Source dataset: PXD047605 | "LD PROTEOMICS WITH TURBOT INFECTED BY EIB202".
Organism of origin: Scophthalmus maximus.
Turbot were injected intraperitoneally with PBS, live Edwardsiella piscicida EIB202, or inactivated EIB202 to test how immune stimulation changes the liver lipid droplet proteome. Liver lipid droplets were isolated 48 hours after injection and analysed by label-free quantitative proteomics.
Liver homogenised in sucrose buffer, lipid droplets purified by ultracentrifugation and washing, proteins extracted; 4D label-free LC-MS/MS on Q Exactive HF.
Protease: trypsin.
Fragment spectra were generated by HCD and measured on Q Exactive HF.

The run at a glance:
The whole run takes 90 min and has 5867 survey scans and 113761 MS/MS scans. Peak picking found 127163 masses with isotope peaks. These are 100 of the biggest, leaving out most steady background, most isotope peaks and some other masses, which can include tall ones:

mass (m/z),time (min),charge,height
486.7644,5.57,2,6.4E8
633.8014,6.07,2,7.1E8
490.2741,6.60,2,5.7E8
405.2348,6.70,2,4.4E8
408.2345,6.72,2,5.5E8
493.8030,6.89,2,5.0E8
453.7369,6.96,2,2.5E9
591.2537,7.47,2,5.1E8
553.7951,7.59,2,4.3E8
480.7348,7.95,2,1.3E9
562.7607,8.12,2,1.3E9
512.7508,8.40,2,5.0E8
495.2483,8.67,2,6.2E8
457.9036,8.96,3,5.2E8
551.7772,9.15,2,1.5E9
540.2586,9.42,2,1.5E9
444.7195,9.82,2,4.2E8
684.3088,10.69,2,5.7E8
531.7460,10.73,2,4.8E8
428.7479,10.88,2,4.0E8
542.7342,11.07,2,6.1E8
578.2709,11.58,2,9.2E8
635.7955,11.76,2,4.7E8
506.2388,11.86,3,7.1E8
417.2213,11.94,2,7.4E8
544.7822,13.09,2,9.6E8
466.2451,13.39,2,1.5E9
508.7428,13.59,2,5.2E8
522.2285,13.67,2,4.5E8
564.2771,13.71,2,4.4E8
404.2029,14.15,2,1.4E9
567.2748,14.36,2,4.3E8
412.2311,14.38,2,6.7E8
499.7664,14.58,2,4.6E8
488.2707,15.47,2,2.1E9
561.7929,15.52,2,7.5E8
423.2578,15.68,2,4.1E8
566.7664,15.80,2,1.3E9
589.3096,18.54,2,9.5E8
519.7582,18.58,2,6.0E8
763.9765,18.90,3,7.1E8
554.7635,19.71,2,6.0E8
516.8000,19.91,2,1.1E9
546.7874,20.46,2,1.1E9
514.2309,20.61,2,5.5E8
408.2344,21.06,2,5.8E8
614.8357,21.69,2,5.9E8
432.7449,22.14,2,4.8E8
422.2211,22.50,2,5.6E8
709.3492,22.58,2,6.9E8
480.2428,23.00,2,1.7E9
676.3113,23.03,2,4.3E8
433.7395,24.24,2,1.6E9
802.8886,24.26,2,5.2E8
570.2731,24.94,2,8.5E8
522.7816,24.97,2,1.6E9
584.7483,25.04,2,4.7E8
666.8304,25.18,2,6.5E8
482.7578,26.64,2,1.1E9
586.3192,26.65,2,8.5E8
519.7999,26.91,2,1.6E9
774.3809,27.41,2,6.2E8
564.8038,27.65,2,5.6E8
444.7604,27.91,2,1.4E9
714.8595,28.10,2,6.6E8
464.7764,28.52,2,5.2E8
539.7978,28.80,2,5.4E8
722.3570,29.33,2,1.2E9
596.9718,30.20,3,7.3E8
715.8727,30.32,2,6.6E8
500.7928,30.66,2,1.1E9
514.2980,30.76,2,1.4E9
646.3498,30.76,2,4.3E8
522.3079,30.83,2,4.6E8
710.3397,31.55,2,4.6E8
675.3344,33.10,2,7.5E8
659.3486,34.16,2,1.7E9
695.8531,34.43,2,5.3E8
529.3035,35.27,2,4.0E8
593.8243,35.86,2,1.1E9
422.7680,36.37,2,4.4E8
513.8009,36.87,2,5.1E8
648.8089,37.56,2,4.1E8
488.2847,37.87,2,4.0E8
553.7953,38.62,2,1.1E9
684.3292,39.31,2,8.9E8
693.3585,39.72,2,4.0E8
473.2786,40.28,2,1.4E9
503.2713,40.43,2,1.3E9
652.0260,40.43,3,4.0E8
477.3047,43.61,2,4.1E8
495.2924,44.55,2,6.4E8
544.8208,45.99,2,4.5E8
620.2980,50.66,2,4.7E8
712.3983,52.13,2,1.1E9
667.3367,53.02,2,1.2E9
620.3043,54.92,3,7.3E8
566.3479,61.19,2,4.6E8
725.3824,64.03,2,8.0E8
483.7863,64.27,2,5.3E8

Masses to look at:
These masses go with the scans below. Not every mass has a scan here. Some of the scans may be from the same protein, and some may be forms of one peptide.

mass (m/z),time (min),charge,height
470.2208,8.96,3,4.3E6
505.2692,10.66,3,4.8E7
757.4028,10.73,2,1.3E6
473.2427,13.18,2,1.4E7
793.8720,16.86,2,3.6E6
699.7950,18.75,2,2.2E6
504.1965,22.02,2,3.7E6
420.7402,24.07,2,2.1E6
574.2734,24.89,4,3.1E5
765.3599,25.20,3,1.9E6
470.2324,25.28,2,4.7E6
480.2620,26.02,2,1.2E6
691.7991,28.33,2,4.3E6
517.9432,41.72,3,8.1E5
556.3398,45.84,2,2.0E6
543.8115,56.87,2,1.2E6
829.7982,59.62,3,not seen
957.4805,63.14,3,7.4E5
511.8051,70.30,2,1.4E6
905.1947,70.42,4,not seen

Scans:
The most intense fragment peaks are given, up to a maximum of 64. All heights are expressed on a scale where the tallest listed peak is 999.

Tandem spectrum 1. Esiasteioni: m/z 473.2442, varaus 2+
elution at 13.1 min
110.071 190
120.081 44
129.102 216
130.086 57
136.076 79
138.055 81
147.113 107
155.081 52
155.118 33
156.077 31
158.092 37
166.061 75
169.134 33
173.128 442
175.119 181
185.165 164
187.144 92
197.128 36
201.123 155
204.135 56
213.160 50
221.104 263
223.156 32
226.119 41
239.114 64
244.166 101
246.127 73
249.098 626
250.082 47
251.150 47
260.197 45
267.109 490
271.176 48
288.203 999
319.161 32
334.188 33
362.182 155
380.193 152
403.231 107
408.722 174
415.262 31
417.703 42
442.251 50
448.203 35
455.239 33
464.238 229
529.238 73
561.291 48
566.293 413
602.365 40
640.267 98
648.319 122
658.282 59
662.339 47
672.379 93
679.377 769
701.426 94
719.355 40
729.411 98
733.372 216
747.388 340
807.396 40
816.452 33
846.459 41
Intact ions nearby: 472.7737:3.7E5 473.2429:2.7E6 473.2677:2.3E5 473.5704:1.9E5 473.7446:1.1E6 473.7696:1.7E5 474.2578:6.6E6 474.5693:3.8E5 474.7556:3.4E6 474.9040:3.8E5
Candidate peptides:
  EHLYDLR [0.85]
  EHIYDLR [0.15]
Leucine and isoleucine cannot be told apart here.
Interpreted peaks (first sequence): immonium H = 110.071; immonium Y = 136.076; y1-NH3 = 158.092; y1 = 175.119; int(HL-CO) = 223.156; a2 = 239.114; b2-H2O = 249.098; int(HL) = 251.150; b2 = 267.109; y2-NH3 = 271.176; y2 = 288.203; b3-H2O = 362.182; b3 = 380.193; y3 = 403.231; y6++ = 408.722; parent-H2O++ = 464.238; int(HLYD) = 529.238; y4 = 566.293; b5-H2O = 640.267; b5 = 658.282; y5 = 679.377

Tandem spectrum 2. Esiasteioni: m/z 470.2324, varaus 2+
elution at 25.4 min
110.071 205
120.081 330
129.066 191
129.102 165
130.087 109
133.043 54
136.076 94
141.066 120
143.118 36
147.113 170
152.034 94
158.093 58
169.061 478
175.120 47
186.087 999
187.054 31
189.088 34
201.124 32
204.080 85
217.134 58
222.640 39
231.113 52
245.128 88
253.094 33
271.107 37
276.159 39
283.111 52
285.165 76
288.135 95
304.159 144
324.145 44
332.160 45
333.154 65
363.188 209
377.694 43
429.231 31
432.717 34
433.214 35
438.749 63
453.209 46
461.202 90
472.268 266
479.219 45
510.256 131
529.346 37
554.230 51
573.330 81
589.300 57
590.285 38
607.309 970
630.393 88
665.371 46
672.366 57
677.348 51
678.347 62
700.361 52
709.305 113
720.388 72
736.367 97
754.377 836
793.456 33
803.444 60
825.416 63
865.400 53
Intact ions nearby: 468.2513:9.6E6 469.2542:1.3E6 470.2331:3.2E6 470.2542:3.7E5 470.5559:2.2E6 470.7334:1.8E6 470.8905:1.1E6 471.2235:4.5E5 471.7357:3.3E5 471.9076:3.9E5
Candidate peptides:
  GQFPFSEK [0.99]
Interpreted peaks: immonium F = 120.081; y1-H2O = 129.102; y1-NH3 = 130.087; y1 = 147.113; a2 = 158.093; b2-NH3 = 169.061; b2 = 186.087; int(FP-CO) = 217.134; int(FP) = 245.128; y2 = 276.159; y5++ = 304.159; int(PFS) = 332.160; b3 = 333.154; y3 = 363.188; y6++ = 377.694; y7-H2O++ = 432.717; int(PFSE) = 461.202; y4 = 510.256; y5-H2O = 589.300; y5-NH3 = 590.285; y5 = 607.309; y6-H2O = 736.367; y6 = 754.377

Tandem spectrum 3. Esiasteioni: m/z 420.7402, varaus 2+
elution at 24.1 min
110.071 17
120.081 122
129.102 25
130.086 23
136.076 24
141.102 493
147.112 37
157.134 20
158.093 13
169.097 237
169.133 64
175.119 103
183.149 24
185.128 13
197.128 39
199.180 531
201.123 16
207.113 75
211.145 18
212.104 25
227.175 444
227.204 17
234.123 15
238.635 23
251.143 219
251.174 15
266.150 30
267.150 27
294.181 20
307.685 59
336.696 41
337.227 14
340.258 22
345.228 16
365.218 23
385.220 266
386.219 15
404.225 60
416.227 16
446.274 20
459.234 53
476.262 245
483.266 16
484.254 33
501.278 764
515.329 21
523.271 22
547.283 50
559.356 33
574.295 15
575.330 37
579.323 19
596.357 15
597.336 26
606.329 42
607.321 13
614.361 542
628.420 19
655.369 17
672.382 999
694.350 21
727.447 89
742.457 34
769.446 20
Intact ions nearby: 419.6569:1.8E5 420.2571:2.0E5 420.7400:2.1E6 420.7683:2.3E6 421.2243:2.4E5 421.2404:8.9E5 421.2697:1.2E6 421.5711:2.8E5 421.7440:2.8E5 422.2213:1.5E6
Candidate peptides:
  APPVPGFR [0.98]
Interpreted peaks: immonium F = 120.081; a2 = 141.102; y1-NH3 = 158.093; b2 = 169.097; int(PV-CO) = 169.133; y1 = 175.119; int(PV) = 197.128; y4++ = 238.635; b3 = 266.150; int(PPV) = 294.181; y6++ = 336.696; b4 = 365.218; y7++ = 385.220; y4-NH3 = 459.234; y4 = 476.262; b6-H2O = 501.278; y5 = 575.330; y6 = 672.382; y7 = 769.446

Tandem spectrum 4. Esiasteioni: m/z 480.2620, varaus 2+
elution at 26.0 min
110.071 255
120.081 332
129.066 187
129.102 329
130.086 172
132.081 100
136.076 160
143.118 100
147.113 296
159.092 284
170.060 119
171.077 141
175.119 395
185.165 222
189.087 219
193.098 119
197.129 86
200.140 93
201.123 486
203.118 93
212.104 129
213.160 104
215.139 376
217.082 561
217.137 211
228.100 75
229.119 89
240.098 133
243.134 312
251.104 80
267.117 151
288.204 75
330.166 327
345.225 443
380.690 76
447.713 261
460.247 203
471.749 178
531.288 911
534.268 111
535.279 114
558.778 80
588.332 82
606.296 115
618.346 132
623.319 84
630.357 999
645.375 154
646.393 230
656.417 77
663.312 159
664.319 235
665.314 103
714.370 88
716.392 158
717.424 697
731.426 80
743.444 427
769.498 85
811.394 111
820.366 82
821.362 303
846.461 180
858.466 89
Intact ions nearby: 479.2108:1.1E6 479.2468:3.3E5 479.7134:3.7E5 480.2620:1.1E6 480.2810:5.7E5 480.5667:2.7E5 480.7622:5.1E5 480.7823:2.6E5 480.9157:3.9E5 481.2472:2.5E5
Candidate peptides:
  TDIVADIGR [0.99]
Interpreted peaks: y1 = 175.119; a2 = 189.087; b2 = 217.082; b3 = 330.166; y3 = 345.225; y4 = 460.247; parent-NH3++ = 471.749; y5 = 531.288; y6 = 630.357; y7 = 743.444; y8 = 858.466

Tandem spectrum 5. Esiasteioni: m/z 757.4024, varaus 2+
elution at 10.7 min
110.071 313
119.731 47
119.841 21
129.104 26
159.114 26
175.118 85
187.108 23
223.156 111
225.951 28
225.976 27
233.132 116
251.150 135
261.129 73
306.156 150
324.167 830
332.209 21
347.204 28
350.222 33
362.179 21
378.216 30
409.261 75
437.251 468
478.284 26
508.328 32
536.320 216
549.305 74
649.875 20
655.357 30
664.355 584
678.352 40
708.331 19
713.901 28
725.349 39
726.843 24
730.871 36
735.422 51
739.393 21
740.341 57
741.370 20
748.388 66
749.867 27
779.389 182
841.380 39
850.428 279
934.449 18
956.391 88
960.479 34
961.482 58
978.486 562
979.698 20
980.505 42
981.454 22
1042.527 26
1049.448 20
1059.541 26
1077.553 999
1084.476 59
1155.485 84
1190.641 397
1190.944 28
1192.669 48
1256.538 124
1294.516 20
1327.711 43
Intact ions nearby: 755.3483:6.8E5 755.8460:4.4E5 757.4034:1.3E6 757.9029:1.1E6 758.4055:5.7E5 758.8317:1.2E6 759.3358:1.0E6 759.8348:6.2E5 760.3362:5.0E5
Candidate peptides:
  SVHIVQATETTATR [0.99]
Interpreted peaks: immonium H = 110.071; a2 = 159.114; y1 = 175.118; b2 = 187.108; int(HI-CO) = 223.156; int(HI) = 251.150; b3-H2O = 306.156; b3 = 324.167; y3 = 347.204; int(VHI) = 350.222; b4 = 437.251; a5 = 508.328; b5 = 536.320; y5 = 549.305; y12++ = 664.355; b7 = 735.422; parent-H2O++ = 748.388; y7 = 779.389; y8 = 850.428; y9-H2O = 960.479; y9 = 978.486; y10-H2O = 1059.541; y10 = 1077.553; y11 = 1190.641; y12 = 1327.711

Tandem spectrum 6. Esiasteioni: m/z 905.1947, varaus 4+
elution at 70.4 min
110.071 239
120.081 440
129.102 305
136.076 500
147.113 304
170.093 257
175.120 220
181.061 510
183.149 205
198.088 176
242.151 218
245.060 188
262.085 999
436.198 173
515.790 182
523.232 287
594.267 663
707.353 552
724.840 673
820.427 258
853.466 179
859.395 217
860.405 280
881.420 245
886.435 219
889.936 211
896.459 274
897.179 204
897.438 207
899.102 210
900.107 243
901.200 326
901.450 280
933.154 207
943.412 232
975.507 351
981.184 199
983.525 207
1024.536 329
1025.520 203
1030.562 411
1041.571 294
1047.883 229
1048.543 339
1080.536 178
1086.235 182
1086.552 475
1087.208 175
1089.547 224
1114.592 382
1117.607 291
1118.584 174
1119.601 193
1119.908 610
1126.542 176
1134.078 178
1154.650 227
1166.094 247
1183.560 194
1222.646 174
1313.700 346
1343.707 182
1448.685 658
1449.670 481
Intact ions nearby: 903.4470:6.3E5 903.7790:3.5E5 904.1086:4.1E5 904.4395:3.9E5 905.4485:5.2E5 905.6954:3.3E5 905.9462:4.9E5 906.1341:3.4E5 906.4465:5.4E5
Candidate peptides: none found

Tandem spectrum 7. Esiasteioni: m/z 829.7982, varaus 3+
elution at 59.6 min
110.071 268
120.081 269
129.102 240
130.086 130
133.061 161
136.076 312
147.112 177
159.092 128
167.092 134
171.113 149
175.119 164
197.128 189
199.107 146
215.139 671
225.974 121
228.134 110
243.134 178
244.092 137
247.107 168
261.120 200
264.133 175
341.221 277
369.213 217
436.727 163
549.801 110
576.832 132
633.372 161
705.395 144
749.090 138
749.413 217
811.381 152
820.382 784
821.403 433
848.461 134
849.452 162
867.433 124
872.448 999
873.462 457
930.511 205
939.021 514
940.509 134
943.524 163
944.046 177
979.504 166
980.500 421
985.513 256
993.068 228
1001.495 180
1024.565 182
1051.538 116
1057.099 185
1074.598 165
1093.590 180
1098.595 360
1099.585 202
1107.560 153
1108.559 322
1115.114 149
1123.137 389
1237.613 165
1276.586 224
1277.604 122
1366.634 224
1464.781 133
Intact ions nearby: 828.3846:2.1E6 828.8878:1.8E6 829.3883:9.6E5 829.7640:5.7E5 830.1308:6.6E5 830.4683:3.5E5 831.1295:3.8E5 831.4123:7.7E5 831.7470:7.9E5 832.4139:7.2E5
Candidate peptides: unidentified

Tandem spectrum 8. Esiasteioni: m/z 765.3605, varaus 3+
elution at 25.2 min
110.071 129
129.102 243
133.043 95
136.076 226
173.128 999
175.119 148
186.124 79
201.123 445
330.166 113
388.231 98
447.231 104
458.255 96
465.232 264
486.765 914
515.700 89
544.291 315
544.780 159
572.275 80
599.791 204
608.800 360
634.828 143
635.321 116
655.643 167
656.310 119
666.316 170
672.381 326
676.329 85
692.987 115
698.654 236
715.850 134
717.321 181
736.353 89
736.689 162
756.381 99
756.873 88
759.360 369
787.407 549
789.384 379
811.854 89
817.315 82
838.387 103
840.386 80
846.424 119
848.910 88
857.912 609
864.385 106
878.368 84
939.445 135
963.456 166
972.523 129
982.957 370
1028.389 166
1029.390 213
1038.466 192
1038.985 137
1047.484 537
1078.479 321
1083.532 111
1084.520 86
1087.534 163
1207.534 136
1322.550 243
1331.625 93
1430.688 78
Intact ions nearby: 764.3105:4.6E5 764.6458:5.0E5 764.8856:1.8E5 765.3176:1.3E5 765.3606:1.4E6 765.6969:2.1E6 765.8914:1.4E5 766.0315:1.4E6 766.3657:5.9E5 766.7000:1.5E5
Candidate peptides:
  SLESYHFVDEN(+0.98)GKDQGVNVR [0.99]
Interpreted peaks: immonium H = 110.071; immonium Y = 136.076; a2 = 173.128; y1 = 175.119; int(GK) = 186.124; b2 = 201.123; b3 = 330.166; y3 = 388.231; y8++ = 458.255; y9++ = 486.765; y11-H2O++ = 599.791; y11++ = 608.800; y17+++ = 655.643; y12++ = 666.316; y6 = 672.381; y18+++ = 698.654; y13++ = 715.850; b6 = 717.321; y19+++ = 736.353; y19+++ isotope = 736.689; parent-H2O+++ = 759.360; y7 = 787.407; y14++ = 789.384; b14++ = 811.854; y15-H2O++ = 848.910; y15++ = 857.912; b7 = 864.385; y16++ = 939.445; b8 = 963.456; y9 = 972.523; y17++ = 982.957; y18-H2O++ = 1038.466; y18++ = 1047.484; b9 = 1078.479; b10 = 1207.534; b11 = 1322.550; y12 = 1331.625; y13 = 1430.688

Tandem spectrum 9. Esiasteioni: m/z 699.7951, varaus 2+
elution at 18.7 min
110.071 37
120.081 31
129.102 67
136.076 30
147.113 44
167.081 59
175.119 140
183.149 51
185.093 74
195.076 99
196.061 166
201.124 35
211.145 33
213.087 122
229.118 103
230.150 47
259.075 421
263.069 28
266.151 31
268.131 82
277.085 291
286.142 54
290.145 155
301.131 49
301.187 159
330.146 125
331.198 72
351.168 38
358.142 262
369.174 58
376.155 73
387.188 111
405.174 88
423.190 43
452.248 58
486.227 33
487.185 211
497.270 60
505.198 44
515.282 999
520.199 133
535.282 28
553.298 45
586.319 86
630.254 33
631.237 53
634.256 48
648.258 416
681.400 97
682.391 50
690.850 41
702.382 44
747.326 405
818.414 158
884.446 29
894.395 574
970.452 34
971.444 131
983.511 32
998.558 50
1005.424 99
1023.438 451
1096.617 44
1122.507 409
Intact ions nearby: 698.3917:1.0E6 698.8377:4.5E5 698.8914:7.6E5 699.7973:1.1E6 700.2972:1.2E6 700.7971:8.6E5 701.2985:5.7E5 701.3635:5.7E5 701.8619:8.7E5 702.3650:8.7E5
Candidate peptides:
  EM(+15.99)VEFVQDDDR [0.99]
Interpreted peaks: immonium F = 120.081; y1 = 175.119; int(VE-CO) = 201.124; b2-CH4SO = 213.087; int(VE) = 229.118; b2-H2O = 259.075; b2 = 277.085; y2 = 290.145; b3-H2O = 358.142; b3 = 376.155; y3 = 405.174; b4-H2O = 487.185; b4 = 505.198; y4 = 520.199; y5-H2O = 630.254; y5-NH3 = 631.237; b5-H2O = 634.256; y5 = 648.258; y6 = 747.326; y7 = 894.395; y8-H2O = 1005.424; y8 = 1023.438; y9 = 1122.507

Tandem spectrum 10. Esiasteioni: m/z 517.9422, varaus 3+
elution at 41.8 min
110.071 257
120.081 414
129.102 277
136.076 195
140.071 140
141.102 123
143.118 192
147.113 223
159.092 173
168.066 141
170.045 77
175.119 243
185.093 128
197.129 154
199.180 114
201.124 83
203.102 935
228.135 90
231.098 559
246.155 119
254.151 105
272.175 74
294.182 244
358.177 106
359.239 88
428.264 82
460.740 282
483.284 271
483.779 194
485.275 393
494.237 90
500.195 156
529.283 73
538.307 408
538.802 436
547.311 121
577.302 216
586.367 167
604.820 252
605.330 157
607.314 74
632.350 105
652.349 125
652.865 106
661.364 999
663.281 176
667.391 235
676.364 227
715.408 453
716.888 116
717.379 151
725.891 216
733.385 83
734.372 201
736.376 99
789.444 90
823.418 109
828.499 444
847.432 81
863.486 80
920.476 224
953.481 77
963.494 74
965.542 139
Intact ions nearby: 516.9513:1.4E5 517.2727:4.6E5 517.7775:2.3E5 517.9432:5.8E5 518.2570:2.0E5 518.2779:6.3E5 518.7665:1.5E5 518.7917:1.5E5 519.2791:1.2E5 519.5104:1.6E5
Candidate peptides:
  TELDQHLENLIAR [0.99]
Interpreted peaks: immonium H = 110.071; y1 = 175.119; a2 = 203.102; int(NL) = 228.135; b2 = 231.098; y2 = 246.155; y3 = 359.239; y8++ = 483.284; int(LDQH) = 494.237; y9-H2O++ = 538.307; y9-NH3++ = 538.802; y9++ = 547.311; y5 = 586.367; y10++ = 604.820; y11-H2O++ = 652.349; y11++ = 661.364; y6 = 715.408; y12-H2O++ = 716.888; y12-NH3++ = 717.379; y12++ = 725.891; y7 = 828.499; y8 = 965.542

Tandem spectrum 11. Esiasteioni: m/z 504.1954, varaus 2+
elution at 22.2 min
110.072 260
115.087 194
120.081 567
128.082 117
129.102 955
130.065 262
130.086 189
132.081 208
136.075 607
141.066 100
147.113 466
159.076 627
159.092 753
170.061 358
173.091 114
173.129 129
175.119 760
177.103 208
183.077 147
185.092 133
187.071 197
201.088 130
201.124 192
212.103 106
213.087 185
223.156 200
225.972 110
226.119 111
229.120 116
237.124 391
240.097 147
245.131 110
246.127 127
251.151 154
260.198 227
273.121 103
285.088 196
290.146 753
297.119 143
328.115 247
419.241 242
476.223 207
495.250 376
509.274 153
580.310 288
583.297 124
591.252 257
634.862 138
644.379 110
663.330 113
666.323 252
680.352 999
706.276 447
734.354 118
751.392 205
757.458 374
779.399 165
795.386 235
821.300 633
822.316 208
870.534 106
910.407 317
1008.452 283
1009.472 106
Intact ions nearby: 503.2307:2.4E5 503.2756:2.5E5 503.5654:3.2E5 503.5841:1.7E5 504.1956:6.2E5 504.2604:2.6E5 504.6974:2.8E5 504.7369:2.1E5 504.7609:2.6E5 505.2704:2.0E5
Candidate peptides:
  WDDDWDR [0.98]
Interpreted peaks: immonium W = 159.092; y1 = 175.119; y2-NH3 = 273.121; y2 = 290.146; y3 = 476.223; y4 = 591.252; y5 = 706.276; y6 = 821.300

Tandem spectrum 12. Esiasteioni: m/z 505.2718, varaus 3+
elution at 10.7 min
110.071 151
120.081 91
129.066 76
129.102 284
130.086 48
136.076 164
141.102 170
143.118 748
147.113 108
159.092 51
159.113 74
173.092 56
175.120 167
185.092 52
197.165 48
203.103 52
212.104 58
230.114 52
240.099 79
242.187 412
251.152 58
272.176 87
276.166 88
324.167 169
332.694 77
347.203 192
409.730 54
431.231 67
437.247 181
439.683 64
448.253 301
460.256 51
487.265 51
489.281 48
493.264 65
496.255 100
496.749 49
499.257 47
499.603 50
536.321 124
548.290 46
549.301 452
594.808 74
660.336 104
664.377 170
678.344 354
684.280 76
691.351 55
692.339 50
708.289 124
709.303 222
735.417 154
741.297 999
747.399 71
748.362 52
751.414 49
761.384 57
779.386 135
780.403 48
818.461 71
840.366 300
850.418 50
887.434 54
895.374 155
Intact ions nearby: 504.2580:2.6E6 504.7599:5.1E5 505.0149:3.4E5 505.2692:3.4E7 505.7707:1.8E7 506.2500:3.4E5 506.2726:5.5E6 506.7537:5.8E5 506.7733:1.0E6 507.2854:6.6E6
Same neutral mass as scan 5, in a different charge state and at about the same time. Shared peaks include that scan's b4, b5, b7, y1, y3, y5, y7 and y8.
Candidate peptides:
  SVHIVQATETTATR [0.99]
Interpreted peaks: immonium H = 110.071; a2 = 159.113; y1 = 175.120; y2 = 276.166; b3 = 324.167; b6++ = 332.694; y3 = 347.203; b8-H2O++ = 409.730; y4-NH3 = 431.231; b4 = 437.247; y4 = 448.253; parent-NH3+++ = 499.603; b5 = 536.321; y5 = 549.301; y6-H2O = 660.336; b6 = 664.377; y6 = 678.344; b7 = 735.417; y7-H2O = 761.384; y7 = 779.386; b8-H2O = 818.461; y8 = 850.418

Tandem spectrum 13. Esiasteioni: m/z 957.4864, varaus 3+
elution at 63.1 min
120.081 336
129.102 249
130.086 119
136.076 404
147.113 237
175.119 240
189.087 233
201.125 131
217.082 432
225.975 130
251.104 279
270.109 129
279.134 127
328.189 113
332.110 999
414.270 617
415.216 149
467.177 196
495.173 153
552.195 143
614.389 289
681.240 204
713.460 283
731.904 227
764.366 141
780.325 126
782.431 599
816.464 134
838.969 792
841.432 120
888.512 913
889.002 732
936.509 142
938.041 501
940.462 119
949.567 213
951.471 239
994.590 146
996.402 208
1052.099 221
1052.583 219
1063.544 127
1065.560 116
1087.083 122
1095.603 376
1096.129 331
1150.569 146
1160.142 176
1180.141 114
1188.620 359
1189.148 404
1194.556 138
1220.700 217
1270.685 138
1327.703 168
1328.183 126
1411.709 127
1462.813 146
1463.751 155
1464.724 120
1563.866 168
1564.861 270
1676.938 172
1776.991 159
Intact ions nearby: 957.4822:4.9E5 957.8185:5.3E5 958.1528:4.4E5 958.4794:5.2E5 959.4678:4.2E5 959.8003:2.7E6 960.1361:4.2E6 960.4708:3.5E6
Candidate peptides:
  SEDYGESDLVVLTNQGDVHVVSLPAVK [0.99]
Interpreted peaks: y1-H2O = 129.102; y1-NH3 = 130.086; immonium Y = 136.076; y1 = 147.113; a2 = 189.087; int(SL) = 201.125; b2 = 217.082; int(DLV) = 328.189; b3 = 332.110; y4 = 414.270; a4 = 467.177; b4 = 495.173; b5 = 552.195; y6 = 614.389; b6 = 681.240; y7 = 713.460; y14++ = 731.904; y15++ = 782.431; y16++ = 838.969; y17++ = 888.512; y18++ = 938.041; parent-H2O+++ = 951.471; y19++ = 994.590; y20++ = 1052.099; y21-NH3++ = 1087.083; y21++ = 1095.603; y22++ = 1160.142; y23-NH3++ = 1180.141; y12 = 1220.700; y25++ = 1327.703; y14 = 1462.813; y15 = 1563.866; y15 isotope = 1564.861; y16 = 1676.938

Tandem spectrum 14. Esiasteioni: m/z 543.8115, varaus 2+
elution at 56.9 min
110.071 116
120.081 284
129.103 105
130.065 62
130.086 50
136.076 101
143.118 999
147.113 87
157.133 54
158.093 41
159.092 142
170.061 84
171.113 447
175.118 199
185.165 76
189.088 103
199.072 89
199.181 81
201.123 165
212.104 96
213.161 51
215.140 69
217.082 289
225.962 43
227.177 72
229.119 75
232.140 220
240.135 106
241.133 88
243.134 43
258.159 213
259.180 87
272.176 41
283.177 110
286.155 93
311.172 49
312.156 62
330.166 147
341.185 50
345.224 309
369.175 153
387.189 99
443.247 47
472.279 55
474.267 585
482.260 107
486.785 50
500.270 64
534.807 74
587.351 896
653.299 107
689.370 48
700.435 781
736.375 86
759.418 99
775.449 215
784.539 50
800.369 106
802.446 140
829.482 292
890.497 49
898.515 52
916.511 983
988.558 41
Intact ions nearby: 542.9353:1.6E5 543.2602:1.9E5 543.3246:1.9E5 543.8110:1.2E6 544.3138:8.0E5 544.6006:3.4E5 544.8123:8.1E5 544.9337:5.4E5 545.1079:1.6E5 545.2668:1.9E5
Candidate peptides:
  GLSELLEIGR [0.99]
Interpreted peaks: a2 = 143.118; y1-NH3 = 158.093; b2 = 171.113; y1 = 175.118; int(SE-CO) = 189.088; int(SE-H2O) = 199.072; int(LL-CO) = 199.181; int(LS) = 201.123; int(EL-CO) = 215.140; int(SE) = 217.082; int(LL) = 227.177; y2 = 232.140; b3-H2O = 240.135; int(EL) = 243.134; int(LSE-H2O) = 312.156; int(LSE) = 330.166; y3 = 345.224; b4-H2O = 369.175; b4 = 387.189; int(LSEL) = 443.247; a5 = 472.279; y4 = 474.267; b5-H2O = 482.260; b5 = 500.270; parent-H2O++ = 534.807; y5 = 587.351; y6 = 700.435; y7 = 829.482; y8 = 916.511

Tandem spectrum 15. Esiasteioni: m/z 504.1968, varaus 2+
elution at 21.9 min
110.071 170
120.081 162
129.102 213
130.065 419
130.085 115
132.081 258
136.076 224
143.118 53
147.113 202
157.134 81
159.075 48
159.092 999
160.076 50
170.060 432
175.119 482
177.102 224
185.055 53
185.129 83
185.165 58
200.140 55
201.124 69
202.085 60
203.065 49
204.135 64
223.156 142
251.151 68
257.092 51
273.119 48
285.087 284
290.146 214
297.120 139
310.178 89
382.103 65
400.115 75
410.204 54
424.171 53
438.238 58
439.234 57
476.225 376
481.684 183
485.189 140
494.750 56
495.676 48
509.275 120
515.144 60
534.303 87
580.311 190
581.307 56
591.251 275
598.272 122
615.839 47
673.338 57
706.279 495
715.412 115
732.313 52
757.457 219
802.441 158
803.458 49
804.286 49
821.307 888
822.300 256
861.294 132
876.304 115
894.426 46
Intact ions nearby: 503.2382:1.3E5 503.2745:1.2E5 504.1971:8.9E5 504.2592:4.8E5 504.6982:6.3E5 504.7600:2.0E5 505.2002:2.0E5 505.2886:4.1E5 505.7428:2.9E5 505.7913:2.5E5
The same precursor as scan 11 and at about the same time. Recurring here: that scan's y1, y2, y3, y4, y5 and y6.
Candidate peptides:
  WDDDWDR [0.98]
Interpreted peaks: immonium W = 159.092; y1 = 175.119; y2-NH3 = 273.119; y2 = 290.146; y3 = 476.225; y4 = 591.251; y5 = 706.279; y6-NH3 = 804.286; y6 = 821.307

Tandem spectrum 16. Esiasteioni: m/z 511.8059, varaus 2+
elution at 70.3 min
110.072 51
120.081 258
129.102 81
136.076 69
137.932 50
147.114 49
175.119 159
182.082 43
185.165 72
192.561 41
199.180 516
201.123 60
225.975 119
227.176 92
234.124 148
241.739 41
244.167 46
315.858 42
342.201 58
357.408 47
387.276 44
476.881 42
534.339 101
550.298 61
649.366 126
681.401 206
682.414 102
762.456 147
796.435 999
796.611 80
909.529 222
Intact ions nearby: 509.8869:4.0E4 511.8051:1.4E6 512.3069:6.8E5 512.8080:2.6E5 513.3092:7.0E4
Candidate peptides:
  IIDFFVIR [0.99]
Interpreted peaks: immonium F = 120.081; y1 = 175.119; a2 = 199.180; b2 = 227.176; b3 = 342.201; y3 = 387.276; y4 = 534.339; y5 = 681.401; y6 = 796.435; y7 = 909.529

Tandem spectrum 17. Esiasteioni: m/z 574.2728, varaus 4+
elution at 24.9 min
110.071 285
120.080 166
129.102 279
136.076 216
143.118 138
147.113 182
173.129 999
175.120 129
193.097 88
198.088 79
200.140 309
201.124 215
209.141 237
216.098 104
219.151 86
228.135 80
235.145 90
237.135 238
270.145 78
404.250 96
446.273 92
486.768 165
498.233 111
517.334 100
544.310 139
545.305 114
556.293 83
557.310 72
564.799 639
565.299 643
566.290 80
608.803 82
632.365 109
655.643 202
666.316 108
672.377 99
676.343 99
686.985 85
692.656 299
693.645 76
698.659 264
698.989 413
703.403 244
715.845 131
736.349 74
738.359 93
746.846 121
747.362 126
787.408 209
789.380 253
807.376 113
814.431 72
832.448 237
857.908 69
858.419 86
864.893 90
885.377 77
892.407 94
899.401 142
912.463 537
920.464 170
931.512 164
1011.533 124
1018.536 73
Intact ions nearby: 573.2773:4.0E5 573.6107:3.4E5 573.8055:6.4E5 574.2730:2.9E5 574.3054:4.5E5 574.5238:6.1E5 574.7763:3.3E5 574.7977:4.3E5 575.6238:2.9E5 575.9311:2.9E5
Same neutral mass as scan 8, at another charge and at about the same time. Shared peaks include that scan's y11++, y12++, y13++, y14++, y15++, y17+++, y18+++ and y19+++.
Candidate peptides:
  SLESYHFVDEN(+0.98)GKDQGVNVR [0.95]
Interpreted peaks: immonium H = 110.071; immonium F = 120.080; immonium Y = 136.076; a2 = 173.129; y1 = 175.120; b2 = 201.124; y9++ = 486.768; y5 = 544.310; y11++ = 608.803; y17+++ = 655.643; y12++ = 666.316; y6 = 672.377; y18+++ = 698.659; y18+++ isotope = 698.989; y13++ = 715.845; y19+++ = 736.349; y7 = 787.408; y14++ = 789.380; y15++ = 857.908

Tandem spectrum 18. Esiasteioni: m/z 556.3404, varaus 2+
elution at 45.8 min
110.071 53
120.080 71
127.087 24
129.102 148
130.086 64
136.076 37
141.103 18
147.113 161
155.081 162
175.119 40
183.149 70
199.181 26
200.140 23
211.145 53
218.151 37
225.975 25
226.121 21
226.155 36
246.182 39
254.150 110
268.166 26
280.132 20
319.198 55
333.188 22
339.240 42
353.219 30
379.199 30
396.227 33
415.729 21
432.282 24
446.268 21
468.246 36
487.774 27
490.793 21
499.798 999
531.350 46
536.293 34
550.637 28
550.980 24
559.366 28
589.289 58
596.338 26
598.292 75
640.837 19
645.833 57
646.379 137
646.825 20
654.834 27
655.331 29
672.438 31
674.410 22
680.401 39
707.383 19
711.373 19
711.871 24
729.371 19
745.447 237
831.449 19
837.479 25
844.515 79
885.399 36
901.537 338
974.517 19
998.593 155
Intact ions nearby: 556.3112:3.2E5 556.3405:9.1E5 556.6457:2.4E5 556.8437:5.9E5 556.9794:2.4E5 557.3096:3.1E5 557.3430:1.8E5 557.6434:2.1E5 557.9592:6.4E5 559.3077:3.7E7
Candidate peptides:
  IPGVVDVITAK [0.99]
Interpreted peaks: int(PG-CO) = 127.087; y1-H2O = 129.102; y1-NH3 = 130.086; y1 = 147.113; int(PG) = 155.081; a2 = 183.149; y2-H2O = 200.140; b2 = 211.145; y2 = 218.151; int(PGV) = 254.150; b3 = 268.166; y3 = 319.198; int(PGVV) = 353.219; y4 = 432.282; int(PGVVD) = 468.246; y10-H2O++ = 490.793; y10++ = 499.798; y5 = 531.350; y6 = 646.379; b7 = 680.401; y7 = 745.447; y8 = 844.515; y9 = 901.537; y10 = 998.593

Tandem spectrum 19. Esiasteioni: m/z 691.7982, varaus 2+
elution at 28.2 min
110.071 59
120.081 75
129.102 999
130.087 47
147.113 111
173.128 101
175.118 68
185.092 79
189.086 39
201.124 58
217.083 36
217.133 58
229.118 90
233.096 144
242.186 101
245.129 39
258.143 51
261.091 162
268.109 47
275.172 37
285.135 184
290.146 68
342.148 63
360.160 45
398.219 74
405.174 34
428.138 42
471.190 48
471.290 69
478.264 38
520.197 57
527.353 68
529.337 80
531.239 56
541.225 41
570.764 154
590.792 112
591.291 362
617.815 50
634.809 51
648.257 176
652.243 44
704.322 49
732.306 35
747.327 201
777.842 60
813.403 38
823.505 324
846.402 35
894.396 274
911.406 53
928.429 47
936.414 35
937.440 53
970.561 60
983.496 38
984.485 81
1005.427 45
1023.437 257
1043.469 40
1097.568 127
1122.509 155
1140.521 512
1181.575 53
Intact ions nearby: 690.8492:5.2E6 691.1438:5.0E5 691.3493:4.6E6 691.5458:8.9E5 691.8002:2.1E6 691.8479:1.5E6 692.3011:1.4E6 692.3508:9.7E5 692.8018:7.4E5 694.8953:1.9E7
Compared with scan 9, the neutral mass is about 15.99 Da lighter. The peaks in common include that scan's y2, y3, y4, y5, y6, y7, y8 and y9. Shifted by that mass: scan 9's b2 to 261.091, b3 to 360.160.
Candidate peptides:
  EMVEFVQDDDR [0.99]
Interpreted peaks: immonium F = 120.081; y1 = 175.118; a2 = 233.096; b2 = 261.091; y2 = 290.146; b3-H2O = 342.148; b3 = 360.160; y3 = 405.174; b4-H2O = 471.190; y4 = 520.197; y5 = 648.257; y6 = 747.327; y7 = 894.396; y8-H2O = 1005.427; y8 = 1023.437; y9 = 1122.509

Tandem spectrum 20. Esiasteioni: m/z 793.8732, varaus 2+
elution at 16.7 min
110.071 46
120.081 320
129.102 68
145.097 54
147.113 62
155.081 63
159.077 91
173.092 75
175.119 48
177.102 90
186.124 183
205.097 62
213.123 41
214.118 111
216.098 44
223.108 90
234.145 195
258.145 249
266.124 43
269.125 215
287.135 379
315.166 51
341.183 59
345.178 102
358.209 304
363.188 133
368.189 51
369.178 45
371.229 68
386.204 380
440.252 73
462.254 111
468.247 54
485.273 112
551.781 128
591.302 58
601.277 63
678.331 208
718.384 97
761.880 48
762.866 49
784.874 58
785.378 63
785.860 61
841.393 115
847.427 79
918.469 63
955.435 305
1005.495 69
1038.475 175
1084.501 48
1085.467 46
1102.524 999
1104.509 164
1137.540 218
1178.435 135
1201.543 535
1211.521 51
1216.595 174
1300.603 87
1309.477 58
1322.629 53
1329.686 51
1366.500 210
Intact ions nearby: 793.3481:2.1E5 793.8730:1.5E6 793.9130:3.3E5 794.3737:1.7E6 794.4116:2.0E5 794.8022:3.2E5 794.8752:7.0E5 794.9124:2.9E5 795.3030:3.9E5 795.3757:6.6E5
Candidate peptides:
  ATNVVM(+15.99)NYSEVESK [0.99]
Interpreted peaks: y1-H2O = 129.102; a2 = 145.097; y1 = 147.113; b2-H2O = 155.081; b2 = 173.092; int(NV-CO) = 186.124; int(NV) = 214.118; int(TN) = 216.098; y2 = 234.145; b3-H2O = 269.125; b3 = 287.135; int(TNV) = 315.166; y3-H2O = 345.178; a4 = 358.209; y3 = 363.188; b4-H2O = 368.189; b4-NH3 = 369.178; b4 = 386.204; y4 = 462.254; b5-NH3 = 468.247; b5 = 485.273; y5 = 591.302; y10++ = 601.277; y6 = 678.331; parent-H2O++ = 784.874; parent-H2O++ isotope = 785.378; y7 = 841.393; y8 = 955.435; y9-CH4SO = 1038.475; y10-CH4SO = 1137.540; y10 = 1201.543; y11 = 1300.603
Looks chimeric with: SAVLNPSAEGGTQTVR [z=2] - b2 = 159.077; y1 = 175.119; b3 = 258.145; b4 = 371.229; y7 = 718.384; y8 = 847.427; y9 = 918.469; y10 = 1005.495; y12 = 1216.595

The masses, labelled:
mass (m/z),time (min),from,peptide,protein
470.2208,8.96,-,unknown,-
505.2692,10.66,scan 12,SVHIVQATETTATR,clint1a
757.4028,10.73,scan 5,SVHIVQATETTATR,clint1a
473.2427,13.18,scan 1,EHLYDLR,clint1a
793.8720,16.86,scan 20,ATNVVM(+15.99)NYSEVESK,clint1a
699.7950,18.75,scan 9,EM(+15.99)VEFVQDDDR,clint1a
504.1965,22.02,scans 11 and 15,WDDDWDR,clint1a
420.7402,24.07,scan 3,APPVPGFR,LLGL scribble cell polarity complex component 2 (A0A2U9CKI8)
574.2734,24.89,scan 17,SLESYHFVDEN(+0.98)GKDQGVNVR,clint1a
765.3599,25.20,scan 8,SLESYHFVDEN(+0.98)GKDQGVNVR,clint1a
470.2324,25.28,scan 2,GQFPFSEK,clint1a
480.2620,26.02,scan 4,TDIVADIGR,Xanthine dehydrogenase/oxidase (A0A2U9AWL1)
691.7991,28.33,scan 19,EMVEFVQDDDR,clint1a
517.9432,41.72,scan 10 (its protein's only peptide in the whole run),TELDQHLENLIAR,Protein zer-1 homolog (A0A6A4S9K2) (rests on one peptide)
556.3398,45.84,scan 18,IPGVVDVITAK,Xanthine dehydrogenase/oxidase (A0A2U9AWL1)
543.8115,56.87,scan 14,GLSELLEIGR,LLGL scribble cell polarity complex component 2 (A0A2U9CKI8)
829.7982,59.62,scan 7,unknown,-
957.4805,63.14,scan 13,SEDYGESDLVVLTNQGDVHVVSLPAVK,LLGL scribble cell polarity complex component 2 (A0A2U9CKI8)
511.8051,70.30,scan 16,IIDFFVIR,LLGL scribble cell polarity complex component 2 (A0A2U9CKI8)
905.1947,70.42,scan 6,unknown,-

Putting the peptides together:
- Scans 1, 2, 5, 8, 9, 11, 12, 15, 17, 19 and 20: 7 peptides of Clathrin interactor 1a (clint1a, A0A8D3A9L8). These scans cover residues 14-27, 103-129, 134-144, 186-192, 195-202 and 264-277 of its 627 residues.
- Scans 3, 13, 14 and 16: 4 peptides of LLGL scribble cell polarity complex component 2 (SMAX5B_011296, A0A2U9CKI8). These scans cover residues 118-125, 595-604, 820-827 and 1340-1366 of its 1494 residues.
- Scans 4 and 18: 2 peptides of Xanthine dehydrogenase/oxidase (SMAX5B_006986, A0A2U9AWL1). These scans cover residues 629-639 and 1179-1187 of its 1335 residues.